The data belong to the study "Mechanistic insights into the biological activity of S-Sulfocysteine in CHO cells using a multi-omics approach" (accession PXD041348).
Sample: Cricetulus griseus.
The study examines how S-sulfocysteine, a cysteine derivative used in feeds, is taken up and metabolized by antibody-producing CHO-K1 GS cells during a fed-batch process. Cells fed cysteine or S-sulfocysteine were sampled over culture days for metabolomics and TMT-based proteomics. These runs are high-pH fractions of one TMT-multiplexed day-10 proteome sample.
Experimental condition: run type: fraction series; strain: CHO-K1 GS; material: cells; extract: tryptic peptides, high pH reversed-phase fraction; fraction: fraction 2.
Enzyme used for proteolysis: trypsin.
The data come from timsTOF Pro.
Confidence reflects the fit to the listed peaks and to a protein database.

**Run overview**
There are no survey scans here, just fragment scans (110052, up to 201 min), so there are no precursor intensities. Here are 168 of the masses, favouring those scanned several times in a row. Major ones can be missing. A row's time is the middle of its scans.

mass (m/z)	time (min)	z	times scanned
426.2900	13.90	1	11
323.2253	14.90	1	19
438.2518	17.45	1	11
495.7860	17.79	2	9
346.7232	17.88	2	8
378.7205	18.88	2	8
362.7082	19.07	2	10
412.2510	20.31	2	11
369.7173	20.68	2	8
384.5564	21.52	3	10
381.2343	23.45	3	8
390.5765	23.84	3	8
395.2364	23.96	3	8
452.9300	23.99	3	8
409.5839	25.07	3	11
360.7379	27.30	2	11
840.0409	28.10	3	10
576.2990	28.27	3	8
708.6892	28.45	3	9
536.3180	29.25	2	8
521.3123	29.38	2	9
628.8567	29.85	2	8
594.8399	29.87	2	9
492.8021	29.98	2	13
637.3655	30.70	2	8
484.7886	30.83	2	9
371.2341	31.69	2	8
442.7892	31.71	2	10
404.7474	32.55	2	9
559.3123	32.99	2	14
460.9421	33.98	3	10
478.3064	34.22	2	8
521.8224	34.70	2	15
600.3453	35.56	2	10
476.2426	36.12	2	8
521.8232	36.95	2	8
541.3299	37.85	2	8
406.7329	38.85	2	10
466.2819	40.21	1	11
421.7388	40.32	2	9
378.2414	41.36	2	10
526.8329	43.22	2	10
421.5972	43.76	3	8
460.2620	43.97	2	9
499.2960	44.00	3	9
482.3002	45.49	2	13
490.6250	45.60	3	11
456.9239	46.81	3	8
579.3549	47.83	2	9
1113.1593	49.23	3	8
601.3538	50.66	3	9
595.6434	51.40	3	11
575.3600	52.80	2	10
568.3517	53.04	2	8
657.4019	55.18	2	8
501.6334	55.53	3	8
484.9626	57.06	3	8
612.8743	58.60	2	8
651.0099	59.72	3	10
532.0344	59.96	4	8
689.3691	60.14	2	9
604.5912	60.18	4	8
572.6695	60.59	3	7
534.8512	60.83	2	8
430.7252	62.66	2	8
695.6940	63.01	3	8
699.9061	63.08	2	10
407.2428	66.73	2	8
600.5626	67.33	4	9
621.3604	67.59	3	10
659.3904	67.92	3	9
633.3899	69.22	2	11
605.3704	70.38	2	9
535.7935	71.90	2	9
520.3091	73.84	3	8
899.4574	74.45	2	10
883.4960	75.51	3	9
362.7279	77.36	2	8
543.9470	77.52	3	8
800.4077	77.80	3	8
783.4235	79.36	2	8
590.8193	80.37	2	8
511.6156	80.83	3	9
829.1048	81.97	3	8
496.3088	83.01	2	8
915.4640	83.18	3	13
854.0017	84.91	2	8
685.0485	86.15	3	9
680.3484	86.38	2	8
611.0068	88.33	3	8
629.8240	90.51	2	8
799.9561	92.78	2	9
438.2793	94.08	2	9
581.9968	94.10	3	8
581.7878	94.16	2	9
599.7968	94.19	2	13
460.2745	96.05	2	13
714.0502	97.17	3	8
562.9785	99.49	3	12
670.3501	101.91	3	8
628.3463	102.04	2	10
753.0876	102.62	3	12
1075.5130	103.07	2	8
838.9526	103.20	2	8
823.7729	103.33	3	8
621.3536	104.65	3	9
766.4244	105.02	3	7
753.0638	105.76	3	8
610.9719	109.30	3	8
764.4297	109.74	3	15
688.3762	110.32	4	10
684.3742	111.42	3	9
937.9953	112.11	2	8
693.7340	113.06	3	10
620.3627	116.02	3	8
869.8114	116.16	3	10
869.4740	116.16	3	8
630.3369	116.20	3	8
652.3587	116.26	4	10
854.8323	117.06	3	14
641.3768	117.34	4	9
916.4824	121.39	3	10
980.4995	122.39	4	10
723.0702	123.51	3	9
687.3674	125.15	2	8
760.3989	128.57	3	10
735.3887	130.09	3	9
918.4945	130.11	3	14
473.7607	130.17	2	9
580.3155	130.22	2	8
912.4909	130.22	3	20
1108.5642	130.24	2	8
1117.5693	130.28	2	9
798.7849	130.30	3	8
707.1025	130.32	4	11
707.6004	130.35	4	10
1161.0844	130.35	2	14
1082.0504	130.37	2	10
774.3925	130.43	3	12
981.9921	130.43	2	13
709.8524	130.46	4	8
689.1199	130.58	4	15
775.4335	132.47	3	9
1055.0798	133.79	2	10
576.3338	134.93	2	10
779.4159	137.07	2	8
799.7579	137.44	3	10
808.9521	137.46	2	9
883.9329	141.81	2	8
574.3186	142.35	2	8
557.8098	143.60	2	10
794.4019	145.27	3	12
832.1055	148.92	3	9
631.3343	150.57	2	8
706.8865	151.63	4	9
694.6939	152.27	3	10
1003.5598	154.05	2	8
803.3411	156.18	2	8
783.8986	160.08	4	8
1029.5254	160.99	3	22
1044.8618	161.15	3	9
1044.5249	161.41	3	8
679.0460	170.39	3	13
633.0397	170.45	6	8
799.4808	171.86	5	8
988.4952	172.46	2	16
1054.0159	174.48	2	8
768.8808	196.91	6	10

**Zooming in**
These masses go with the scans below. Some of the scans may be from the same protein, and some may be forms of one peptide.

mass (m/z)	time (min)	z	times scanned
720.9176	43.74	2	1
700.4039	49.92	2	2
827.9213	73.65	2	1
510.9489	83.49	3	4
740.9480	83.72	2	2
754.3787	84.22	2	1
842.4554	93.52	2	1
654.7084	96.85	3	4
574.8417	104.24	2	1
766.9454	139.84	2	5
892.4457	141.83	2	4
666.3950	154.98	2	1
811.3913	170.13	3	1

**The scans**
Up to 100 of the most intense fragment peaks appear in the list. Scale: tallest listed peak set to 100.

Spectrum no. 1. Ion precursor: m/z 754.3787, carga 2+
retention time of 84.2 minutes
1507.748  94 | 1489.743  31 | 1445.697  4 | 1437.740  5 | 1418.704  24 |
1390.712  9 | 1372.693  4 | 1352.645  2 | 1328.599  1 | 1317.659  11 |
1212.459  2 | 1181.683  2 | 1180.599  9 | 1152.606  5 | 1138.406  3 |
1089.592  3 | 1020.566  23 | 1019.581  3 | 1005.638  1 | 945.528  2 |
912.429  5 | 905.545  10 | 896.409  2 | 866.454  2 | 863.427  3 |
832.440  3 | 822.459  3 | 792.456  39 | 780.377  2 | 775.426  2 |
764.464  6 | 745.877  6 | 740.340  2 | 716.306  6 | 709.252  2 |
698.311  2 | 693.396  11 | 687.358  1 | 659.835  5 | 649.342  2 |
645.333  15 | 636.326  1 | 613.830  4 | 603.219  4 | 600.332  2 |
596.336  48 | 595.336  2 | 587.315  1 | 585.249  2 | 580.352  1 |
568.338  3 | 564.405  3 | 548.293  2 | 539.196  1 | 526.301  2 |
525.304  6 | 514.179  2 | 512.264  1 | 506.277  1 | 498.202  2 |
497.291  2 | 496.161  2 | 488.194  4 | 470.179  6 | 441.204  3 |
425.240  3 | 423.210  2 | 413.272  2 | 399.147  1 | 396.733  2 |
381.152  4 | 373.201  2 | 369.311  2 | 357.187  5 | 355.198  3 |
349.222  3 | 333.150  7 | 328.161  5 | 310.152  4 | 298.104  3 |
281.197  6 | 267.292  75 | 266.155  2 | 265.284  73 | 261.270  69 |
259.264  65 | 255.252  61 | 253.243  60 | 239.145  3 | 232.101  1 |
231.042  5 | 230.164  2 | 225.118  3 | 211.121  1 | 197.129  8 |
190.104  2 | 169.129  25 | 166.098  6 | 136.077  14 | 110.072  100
Interpretation: not identified

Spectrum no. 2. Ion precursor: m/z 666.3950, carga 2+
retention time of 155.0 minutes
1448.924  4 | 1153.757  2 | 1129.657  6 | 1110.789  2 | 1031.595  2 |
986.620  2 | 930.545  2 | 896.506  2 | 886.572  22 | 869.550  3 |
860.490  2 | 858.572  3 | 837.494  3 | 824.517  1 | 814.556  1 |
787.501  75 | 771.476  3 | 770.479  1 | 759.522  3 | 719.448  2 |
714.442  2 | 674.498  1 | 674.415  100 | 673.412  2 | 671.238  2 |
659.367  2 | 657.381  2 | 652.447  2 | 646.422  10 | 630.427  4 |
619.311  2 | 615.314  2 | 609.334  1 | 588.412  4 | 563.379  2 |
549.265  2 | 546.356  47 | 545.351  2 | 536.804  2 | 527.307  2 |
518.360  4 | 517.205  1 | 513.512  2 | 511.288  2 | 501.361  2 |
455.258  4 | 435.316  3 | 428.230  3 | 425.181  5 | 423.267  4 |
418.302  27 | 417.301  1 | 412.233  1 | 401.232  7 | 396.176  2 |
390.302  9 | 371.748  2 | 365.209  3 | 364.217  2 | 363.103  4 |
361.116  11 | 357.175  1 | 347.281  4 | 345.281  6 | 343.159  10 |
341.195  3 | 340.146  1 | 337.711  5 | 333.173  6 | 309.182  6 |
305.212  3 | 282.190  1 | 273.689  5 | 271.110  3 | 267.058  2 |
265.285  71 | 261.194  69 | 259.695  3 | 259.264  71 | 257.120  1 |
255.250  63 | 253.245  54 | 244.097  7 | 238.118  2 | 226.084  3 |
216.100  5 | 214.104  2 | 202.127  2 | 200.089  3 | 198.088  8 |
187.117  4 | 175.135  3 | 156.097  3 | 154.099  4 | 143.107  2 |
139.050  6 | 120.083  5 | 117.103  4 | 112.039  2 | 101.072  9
Interpretation: (tmtpro)-IQQLVQDIA
Estimated confidence: probable
Source protein: Large ribosomal subunit protein bL12m (Mrpl12, A0A3L7HA40)
Ion assignments:
| m/z | ion |
|---|---|
| 101.072 | immonium Q |
| 343.159 | VQD internal |
| 357.175 | QDI internal |
| 390.302 | a1+ |
| 418.302 | b1+ |
| 518.360 | a2+ |
| 546.356 | b2+ |
| 646.422 | a3+ |
| 657.381 | precursor-H2O++ |
| 674.415 | b3+ |
| 770.479 | b4-NH3+ |
| 787.501 | b4+ |
| 858.572 | a5+ |
| 869.550 | b5-NH3+ |
| 886.572 | b5+ |
| 1129.657 | b7+ |

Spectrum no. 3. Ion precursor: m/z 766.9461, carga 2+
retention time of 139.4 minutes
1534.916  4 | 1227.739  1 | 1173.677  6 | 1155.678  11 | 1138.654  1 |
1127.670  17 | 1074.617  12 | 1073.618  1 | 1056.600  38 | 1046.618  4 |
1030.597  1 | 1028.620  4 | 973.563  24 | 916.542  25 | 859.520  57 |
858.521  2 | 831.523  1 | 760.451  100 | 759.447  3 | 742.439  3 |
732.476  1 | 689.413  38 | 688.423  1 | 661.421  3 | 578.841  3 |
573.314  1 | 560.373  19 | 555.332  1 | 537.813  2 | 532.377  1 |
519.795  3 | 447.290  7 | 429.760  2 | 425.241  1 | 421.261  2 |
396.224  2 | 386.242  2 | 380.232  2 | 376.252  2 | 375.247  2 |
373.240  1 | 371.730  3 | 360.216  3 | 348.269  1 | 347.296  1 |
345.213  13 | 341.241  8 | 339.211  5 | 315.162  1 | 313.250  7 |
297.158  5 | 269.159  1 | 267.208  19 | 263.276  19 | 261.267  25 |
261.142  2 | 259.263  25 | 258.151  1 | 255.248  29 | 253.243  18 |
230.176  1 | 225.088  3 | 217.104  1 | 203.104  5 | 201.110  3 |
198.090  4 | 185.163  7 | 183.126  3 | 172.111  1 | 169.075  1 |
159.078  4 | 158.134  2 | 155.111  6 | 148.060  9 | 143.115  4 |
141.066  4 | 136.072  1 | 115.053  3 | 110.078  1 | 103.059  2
Interpretation: (tmtpro)-AALEAVGGTVVLE
Estimated confidence: secure
Source protein: Large ribosomal subunit protein bL12m (Mrpl12, A0A3L7HA40)
Ion assignments:
| m/z | ion |
|---|---|
| 141.066 | GT-H2O internal |
| 148.060 | y1+ |
| 159.078 | GT internal |
| 261.142 | y2+ |
| 360.216 | y3+ |
| 376.252 | b1+ |
| 447.290 | b2+ |
| 532.377 | a3+ |
| 560.373 | b3+ |
| 661.421 | a4+ |
| 689.413 | b4+ |
| 742.439 | b5-H2O+ |
| 760.451 | b5+ |
| 831.523 | a6+ |
| 859.520 | b6+ |
| 916.542 | b7+ |
| 973.563 | b8+ |
| 1046.618 | a9+ |
| 1056.600 | b9-H2O+ |
| 1074.617 | b9+ |
| 1155.678 | b10-H2O+ |
| 1173.677 | b10+ |

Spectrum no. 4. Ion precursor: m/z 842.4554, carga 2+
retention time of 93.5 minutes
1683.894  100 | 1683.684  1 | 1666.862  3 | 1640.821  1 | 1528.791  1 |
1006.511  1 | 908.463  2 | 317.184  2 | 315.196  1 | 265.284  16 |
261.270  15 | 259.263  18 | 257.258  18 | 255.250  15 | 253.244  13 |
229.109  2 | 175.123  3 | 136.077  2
Interpretation: (tmtpro)-AALTDNLNQYTR
Estimated confidence: uncertain
Source protein: Kynurenine--oxoglutarate transaminase 3 (Kyat3, A0A9J7FAV6), if the peptide is right
Ion assignments:
| m/z | ion |
|---|---|
| 136.077 | immonium Y |
| 908.463 | y7+ |
| 1683.894 | precursor+ |

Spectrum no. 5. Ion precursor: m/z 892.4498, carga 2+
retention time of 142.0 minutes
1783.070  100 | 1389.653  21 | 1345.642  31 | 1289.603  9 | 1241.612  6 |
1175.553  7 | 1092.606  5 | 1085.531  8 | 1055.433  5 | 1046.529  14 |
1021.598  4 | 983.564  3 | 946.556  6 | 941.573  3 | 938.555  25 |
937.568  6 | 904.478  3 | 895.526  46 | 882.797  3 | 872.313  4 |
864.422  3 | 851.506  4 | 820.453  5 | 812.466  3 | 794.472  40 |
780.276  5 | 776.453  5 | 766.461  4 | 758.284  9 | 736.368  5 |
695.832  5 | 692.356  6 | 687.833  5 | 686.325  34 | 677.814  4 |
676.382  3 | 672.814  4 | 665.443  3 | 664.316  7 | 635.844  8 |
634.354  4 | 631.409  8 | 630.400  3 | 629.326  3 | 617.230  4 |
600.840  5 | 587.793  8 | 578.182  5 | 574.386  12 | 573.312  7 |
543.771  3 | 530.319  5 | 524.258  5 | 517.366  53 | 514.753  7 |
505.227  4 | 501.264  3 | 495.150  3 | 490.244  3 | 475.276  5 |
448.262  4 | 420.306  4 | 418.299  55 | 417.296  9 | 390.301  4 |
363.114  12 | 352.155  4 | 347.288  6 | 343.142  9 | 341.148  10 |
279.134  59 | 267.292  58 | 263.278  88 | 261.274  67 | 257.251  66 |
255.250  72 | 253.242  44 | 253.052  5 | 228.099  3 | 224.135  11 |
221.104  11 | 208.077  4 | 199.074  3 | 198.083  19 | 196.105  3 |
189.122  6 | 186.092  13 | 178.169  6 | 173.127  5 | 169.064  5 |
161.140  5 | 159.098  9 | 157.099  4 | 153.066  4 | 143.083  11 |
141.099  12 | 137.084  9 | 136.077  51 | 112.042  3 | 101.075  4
Interpretation: no peptide assigned

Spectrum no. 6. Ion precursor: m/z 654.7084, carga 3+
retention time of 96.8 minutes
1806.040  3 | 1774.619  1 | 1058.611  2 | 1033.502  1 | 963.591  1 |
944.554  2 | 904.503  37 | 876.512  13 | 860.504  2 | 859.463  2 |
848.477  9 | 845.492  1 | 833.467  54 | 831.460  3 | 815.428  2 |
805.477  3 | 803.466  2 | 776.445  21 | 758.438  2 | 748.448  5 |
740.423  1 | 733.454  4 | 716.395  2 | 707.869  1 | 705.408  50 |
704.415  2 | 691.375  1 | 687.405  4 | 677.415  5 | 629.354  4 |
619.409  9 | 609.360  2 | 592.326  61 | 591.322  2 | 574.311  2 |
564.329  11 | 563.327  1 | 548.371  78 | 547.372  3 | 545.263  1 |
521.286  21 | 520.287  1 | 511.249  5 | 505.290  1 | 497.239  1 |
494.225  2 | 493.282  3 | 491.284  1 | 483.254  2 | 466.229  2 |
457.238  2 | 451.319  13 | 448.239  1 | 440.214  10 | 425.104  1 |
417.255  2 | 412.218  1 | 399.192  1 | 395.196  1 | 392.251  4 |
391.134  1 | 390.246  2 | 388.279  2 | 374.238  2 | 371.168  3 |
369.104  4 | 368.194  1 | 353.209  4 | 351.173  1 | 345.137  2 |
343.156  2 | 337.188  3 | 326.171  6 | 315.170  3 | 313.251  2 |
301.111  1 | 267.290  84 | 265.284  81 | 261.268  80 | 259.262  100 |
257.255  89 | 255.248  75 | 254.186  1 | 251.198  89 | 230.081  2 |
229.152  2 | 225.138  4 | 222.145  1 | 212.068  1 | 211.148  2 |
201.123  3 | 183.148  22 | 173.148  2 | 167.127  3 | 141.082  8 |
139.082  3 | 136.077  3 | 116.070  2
Interpretation: (tmtpro)-SEALAGAPLDNAPK(tmtpro)
Estimated confidence: secure
Source protein: Large ribosomal subunit protein bL12m (Mrpl12, A0A3L7HA40)
Ion assignments:
| m/z | ion |
|---|---|
| 301.111 | DNA internal |
| 326.171 | PLD internal |
| 440.214 | PLDN internal |
| 451.319 | y1+ |
| 511.249 | PLDNA internal |
| 521.286 | b2+ |
| 548.371 | y2+ |
| 564.329 | a3+ |
| 574.311 | b3-H2O+ |
| 592.326 | b3+ |
| 619.409 | y3+ |
| 629.354 | y10++ |
| 677.415 | a4+ |
| 705.408 | b4+ |
| 733.454 | y4+ |
| 748.448 | a5+ |
| 758.438 | b5-H2O+ |
| 776.445 | b5+ |
| 805.477 | a6+ |
| 833.467 | b6+ |
| 848.477 | y5+ |
| 876.512 | a7+ |
| 904.503 | b7+ |
| 1058.611 | y7+ |

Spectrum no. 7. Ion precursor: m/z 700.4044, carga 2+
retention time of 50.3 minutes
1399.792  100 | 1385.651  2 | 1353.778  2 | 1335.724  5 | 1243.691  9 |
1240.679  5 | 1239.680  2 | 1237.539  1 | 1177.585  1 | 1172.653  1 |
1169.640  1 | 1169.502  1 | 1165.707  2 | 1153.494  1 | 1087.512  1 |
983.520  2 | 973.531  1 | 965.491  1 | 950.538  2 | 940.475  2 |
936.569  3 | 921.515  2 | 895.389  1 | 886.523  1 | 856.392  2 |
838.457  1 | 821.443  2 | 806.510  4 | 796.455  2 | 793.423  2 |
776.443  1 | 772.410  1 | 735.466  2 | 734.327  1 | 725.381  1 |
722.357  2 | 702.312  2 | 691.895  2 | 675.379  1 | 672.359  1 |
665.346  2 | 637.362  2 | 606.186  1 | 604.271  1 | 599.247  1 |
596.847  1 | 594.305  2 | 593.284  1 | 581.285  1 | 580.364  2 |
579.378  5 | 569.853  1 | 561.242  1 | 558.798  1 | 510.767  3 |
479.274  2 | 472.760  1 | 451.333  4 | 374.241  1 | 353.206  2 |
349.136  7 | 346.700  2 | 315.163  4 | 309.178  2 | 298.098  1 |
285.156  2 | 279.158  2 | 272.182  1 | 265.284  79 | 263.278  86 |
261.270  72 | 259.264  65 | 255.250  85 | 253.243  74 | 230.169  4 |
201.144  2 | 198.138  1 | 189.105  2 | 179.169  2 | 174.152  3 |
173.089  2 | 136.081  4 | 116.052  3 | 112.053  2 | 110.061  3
Interpretation: (tmtpro)-SSDAGVQK(tmtpro)
Estimated confidence: probable
Source protein: G patch domain containing 8 (Gpatch8, G3HLK6)
Ion assignments:
| m/z | ion |
|---|---|
| 479.274 | b2+ |
| 579.378 | y2+ |
| 594.305 | b3+ |
| 665.346 | b4+ |
| 691.895 | precursor-NH3++ |
| 722.357 | b5+ |
| 735.466 | y4+ |
| 806.510 | y5+ |
| 821.443 | b6+ |
| 921.515 | y6+ |

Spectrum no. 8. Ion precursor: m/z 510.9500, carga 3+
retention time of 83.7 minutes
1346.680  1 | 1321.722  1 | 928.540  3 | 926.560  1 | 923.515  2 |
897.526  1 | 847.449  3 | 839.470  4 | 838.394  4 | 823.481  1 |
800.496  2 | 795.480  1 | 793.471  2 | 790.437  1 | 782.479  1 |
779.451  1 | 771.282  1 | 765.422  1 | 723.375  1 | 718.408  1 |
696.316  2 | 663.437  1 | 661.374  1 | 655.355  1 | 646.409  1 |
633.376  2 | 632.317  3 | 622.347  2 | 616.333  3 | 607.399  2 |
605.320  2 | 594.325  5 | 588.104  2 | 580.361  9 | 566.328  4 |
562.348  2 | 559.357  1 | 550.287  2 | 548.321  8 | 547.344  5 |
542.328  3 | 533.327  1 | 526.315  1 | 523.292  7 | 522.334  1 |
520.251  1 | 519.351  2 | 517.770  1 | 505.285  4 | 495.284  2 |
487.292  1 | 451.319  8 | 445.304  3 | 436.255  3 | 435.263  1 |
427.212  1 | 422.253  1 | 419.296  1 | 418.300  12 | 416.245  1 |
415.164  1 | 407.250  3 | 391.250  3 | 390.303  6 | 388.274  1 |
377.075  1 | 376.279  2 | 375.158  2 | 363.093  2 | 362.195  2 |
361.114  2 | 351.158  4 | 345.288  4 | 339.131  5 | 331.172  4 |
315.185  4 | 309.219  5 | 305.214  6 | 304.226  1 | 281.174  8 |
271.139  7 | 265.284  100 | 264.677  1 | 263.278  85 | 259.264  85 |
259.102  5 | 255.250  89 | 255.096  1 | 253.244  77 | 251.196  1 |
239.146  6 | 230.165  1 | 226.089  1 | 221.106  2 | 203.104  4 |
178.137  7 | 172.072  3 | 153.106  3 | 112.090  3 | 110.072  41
Interpretation: (tmtpro)-MSAEDIEK(tmtpro)
Estimated confidence: probable
Source protein: Malignant T-cell-amplified sequence (Mcts1, A0A3L7H1Q9)
Ion assignments:
| m/z | ion |
|---|---|
| 305.214 | cleaved tag |
| 436.255 | b1+ |
| 451.319 | y1+ |
| 495.284 | a2+ |
| 505.285 | b2-H2O+ |
| 523.292 | b2+ |
| 562.348 | y2-H2O+ |
| 566.328 | a3+ |
| 580.361 | y2+ |
| 594.325 | b3+ |
| 723.375 | b4+ |
| 838.394 | b5+ |

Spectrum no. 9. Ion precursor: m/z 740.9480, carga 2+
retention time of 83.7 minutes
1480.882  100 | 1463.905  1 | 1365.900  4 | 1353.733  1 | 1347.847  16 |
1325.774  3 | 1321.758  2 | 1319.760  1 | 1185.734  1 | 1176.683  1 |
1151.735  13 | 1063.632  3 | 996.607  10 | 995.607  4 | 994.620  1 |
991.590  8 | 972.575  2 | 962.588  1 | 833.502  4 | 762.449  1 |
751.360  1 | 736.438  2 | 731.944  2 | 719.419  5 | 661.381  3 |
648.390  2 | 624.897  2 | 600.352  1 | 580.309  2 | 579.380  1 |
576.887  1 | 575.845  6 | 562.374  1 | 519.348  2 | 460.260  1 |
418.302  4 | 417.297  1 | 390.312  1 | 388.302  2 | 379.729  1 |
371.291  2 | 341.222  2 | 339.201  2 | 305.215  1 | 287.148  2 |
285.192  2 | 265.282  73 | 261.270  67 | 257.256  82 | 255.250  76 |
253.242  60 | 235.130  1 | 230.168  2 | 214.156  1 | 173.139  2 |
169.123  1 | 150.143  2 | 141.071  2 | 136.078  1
Interpretation: (tmtpro)-LTEAK(tmtpro)PVD
Estimated confidence: probable
Source protein: Large ribosomal subunit protein bL12m (Mrpl12, A0A3L7HA40)
Ion assignments:
| m/z | ion |
|---|---|
| 305.215 | cleaved tag |
| 418.302 | b1+ |
| 519.348 | b2+ |
| 624.897 | b6++ |
| 648.390 | b3+ |
| 719.419 | b4+ |
| 731.944 | precursor-H2O++ |
| 833.502 | y5+ |
| 1151.735 | b5+ |
| 1347.847 | b7+ |
| 1480.882 | precursor+ |

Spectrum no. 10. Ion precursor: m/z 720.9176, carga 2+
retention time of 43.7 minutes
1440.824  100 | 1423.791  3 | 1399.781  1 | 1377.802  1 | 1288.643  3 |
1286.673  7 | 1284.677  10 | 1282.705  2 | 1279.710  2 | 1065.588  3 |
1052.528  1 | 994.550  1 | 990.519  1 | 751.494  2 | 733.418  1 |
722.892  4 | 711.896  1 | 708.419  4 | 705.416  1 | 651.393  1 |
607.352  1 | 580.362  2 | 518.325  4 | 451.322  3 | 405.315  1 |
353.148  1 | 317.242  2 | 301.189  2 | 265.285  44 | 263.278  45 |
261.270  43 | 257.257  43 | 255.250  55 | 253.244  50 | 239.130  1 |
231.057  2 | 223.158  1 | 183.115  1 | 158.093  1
Interpretation: (tmtpro)-AAASQGAEK(tmtpro)
Estimated confidence: probable
Source protein: G patch domain containing 8 (Gpatch8, G3HLK6)
Ion assignments:
| m/z | ion |
|---|---|
| 451.322 | y1+ |
| 518.325 | b3+ |
| 580.362 | y2+ |
| 651.393 | y3+ |
| 708.419 | y4+ |
| 733.418 | b5+ |
| 990.519 | b8+ |
| 994.550 | y7+ |
| 1065.588 | y8+ |
| 1440.824 | precursor+ |

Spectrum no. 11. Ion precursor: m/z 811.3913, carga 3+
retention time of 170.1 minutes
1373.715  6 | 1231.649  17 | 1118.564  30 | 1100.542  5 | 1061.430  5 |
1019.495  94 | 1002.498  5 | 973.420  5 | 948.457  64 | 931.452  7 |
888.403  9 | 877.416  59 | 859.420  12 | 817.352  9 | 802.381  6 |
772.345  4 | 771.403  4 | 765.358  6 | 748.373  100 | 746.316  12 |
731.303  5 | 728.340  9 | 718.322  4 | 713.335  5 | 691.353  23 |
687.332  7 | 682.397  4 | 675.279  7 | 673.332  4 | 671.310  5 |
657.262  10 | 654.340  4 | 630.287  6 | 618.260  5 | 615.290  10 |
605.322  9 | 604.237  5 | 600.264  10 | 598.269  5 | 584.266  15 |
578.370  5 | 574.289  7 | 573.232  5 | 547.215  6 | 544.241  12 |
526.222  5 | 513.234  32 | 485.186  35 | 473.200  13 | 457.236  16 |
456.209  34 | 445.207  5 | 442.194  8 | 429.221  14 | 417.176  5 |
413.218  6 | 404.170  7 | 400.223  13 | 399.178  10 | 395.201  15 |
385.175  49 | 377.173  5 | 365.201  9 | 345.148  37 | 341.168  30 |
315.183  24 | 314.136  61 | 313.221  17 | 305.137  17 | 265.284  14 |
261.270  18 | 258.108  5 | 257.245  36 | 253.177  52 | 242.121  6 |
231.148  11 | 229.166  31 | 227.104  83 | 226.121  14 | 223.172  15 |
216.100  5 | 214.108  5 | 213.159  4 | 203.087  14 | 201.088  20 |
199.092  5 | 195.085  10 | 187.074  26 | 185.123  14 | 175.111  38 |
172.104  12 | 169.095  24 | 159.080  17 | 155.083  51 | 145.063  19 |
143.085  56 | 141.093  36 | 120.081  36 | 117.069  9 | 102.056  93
Interpretation: (ac)-AEAAAGASGEAMAALVAAEGSFGPAGR
Estimated confidence: secure
Source protein: Selenide, water dikinase 2 (Sephs2, A0A9J7CHC2)
Ion assignments:
| m/z | ion |
|---|---|
| 102.056 | immonium E |
| 120.081 | immonium F |
| 216.100 | GAS internal |
| 226.121 | GPA internal |
| 258.108 | GEA internal |
| 314.136 | b3+ |
| 385.175 | b4+ |
| 400.223 | y4+ |
| 456.209 | b5+ |
| 513.234 | b6+ |
| 584.266 | b7+ |
| 671.310 | b8+ |
| 673.332 | y7-H2O+ |
| 691.353 | y7+ |
| 748.373 | y8+ |
| 859.420 | y9-H2O+ |
| 877.416 | y9+ |
| 948.457 | y10+ |
| 1019.495 | y11+ |
| 1100.542 | y12-H2O+ |
| 1118.564 | y12+ |
| 1231.649 | y13+ |
| 1373.715 | y15+ |

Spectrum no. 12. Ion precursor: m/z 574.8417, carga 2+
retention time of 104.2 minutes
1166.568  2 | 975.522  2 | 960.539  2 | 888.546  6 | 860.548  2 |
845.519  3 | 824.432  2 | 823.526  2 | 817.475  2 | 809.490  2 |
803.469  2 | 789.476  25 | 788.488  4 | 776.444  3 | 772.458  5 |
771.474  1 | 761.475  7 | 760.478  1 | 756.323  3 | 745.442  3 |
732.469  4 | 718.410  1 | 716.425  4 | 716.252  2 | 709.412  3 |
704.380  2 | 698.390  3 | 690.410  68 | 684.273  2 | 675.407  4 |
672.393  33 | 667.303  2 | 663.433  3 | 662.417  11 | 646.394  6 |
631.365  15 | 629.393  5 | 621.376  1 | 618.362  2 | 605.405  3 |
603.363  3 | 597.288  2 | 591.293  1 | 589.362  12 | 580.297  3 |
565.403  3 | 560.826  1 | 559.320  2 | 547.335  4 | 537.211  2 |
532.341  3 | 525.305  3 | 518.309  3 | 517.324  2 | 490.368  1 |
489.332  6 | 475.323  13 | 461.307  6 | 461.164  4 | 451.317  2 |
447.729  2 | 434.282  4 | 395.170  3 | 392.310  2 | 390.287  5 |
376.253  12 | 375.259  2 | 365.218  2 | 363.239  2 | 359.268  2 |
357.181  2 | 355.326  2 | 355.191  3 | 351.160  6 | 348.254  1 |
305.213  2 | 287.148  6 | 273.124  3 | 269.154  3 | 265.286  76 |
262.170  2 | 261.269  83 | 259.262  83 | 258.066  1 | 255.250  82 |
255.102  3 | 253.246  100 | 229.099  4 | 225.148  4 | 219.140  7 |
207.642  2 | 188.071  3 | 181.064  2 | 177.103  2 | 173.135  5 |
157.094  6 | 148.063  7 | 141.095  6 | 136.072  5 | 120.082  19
Compared with scan 3, the neutral mass is about 384.21 Da lighter. Shared peaks include that scan's b1+ and y1+. Moved by the same mass: scan 3's b6+ to 475.323 (b2+ here), b7+ to 532.341 (b3+ here), b8+ to 589.362 (b4+ here), b9+ to 690.410 (b5+ here), b10+ to 789.476 (b6+ here).
Interpretation: (tmtpro)-AVGGTVVLE
Estimated confidence: secure
Source protein: Large ribosomal subunit protein bL12m (Mrpl12, A0A3L7HA40)
Ion assignments:
| m/z | ion |
|---|---|
| 148.063 | y1+ |
| 305.213 | cleaved tag |
| 348.254 | a1+ |
| 376.253 | b1+ |
| 475.323 | b2+ |
| 532.341 | b3+ |
| 589.362 | b4+ |
| 662.417 | a5+ |
| 672.393 | b5-H2O+ |
| 690.410 | b5+ |
| 771.474 | b6-H2O+ |
| 789.476 | b6+ |
| 860.548 | a7+ |
| 888.546 | b7+ |

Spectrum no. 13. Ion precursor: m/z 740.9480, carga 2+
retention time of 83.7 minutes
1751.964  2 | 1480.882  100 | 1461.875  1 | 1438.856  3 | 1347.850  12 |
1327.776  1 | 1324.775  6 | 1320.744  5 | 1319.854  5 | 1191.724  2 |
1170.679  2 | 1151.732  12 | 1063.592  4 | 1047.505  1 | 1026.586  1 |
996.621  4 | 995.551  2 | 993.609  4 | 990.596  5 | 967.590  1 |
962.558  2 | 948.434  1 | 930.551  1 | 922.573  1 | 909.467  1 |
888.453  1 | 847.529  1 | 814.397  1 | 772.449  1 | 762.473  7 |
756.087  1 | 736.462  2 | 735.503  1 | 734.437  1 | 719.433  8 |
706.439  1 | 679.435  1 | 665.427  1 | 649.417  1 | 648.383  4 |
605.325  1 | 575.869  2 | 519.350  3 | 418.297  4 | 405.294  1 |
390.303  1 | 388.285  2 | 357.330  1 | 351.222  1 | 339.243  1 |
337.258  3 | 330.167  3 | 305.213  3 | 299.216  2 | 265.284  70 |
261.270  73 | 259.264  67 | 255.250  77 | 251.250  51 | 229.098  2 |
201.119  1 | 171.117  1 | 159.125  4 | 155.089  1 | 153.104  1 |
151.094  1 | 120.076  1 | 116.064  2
The same precursor as scan 9 and at about the same time. Recurring here: that scan's b1+, b2+, b3+, b4+, b5+ and b7+.
Interpretation: (tmtpro)-LTEAK(tmtpro)PVD
Estimated confidence: favoured
Source protein: Large ribosomal subunit protein bL12m (Mrpl12, A0A3L7HA40), if the peptide is right
Ion assignments:
| m/z | ion |
|---|---|
| 305.213 | cleaved tag |
| 330.167 | y3+ |
| 390.303 | a1+ |
| 418.297 | b1+ |
| 519.350 | b2+ |
| 648.383 | b3+ |
| 665.427 | b7-H2O++ |
| 719.433 | b4+ |
| 762.473 | y4+ |
| 962.558 | y6+ |
| 1063.592 | y7+ |
| 1151.732 | b5+ |
| 1319.854 | a7+ |
| 1347.850 | b7+ |
| 1480.882 | precursor+ |

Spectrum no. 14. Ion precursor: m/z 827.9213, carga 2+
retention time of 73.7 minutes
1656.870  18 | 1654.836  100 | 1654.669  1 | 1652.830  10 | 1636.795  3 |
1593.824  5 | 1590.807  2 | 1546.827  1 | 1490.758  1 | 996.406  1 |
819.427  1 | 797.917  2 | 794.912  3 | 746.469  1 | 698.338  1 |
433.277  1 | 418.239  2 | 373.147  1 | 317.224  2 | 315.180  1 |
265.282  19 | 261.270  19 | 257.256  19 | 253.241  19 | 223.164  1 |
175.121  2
Interpretation: (tmtpro)-QLISC(cam)SEDGSVR
Estimated confidence: probable
Source protein: WD repeat-containing protein 41 (Wdr41, A0A8C2LP52)
Ion assignments:
| m/z | ion |
|---|---|
| 175.121 | y1+ |
| 418.239 | y4+ |
| 433.277 | b1+ |
| 746.469 | b4+ |
| 996.406 | y9+ |
| 1654.836 | precursor+ |

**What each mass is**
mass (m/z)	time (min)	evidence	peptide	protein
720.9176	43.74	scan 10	(tmtpro)-AAASQGAEK(tmtpro)	Gpatch8
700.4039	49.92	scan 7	(tmtpro)-SSDAGVQK(tmtpro)	Gpatch8
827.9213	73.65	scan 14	(tmtpro)-QLISC(cam)SEDGSVR	Wdr41
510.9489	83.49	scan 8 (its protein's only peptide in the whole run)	(tmtpro)-MSAEDIEK(tmtpro)	Mcts1 (rests on one peptide)
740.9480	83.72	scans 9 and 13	(tmtpro)-LTEAK(tmtpro)PVD	Mrpl12
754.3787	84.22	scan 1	unknown	-
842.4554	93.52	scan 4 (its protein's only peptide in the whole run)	(tmtpro)-AALTDNLNQYTR (uncertain)	Kyat3, if the peptide is right (rests on one peptide)
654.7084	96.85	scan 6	(tmtpro)-SEALAGAPLDNAPK(tmtpro)	Mrpl12
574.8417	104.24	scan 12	(tmtpro)-AVGGTVVLE	Mrpl12
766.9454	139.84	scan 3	(tmtpro)-AALEAVGGTVVLE	Mrpl12
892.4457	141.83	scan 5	unknown	-
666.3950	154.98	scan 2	(tmtpro)-IQQLVQDIA	Mrpl12
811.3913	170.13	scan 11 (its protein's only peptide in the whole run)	(ac)-AEAAAGASGEAMAALVAAEGSFGPAGR	Sephs2 (rests on one peptide)

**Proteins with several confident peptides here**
- Scans 2, 3, 6, 9 and 12: 5 peptides of Large ribosomal subunit protein bL12m (Mrpl12, A0A3L7HA40). These scans cover residues 48-61, 67-75, 140-147 and 192-204 of its 204 residues. Scan 13 may belong here too.
- Scans 7 and 10: 2 peptides of G patch domain containing 8 (Gpatch8, G3HLK6). These scans cover residues 338-345 and 448-456 of its 1490 residues.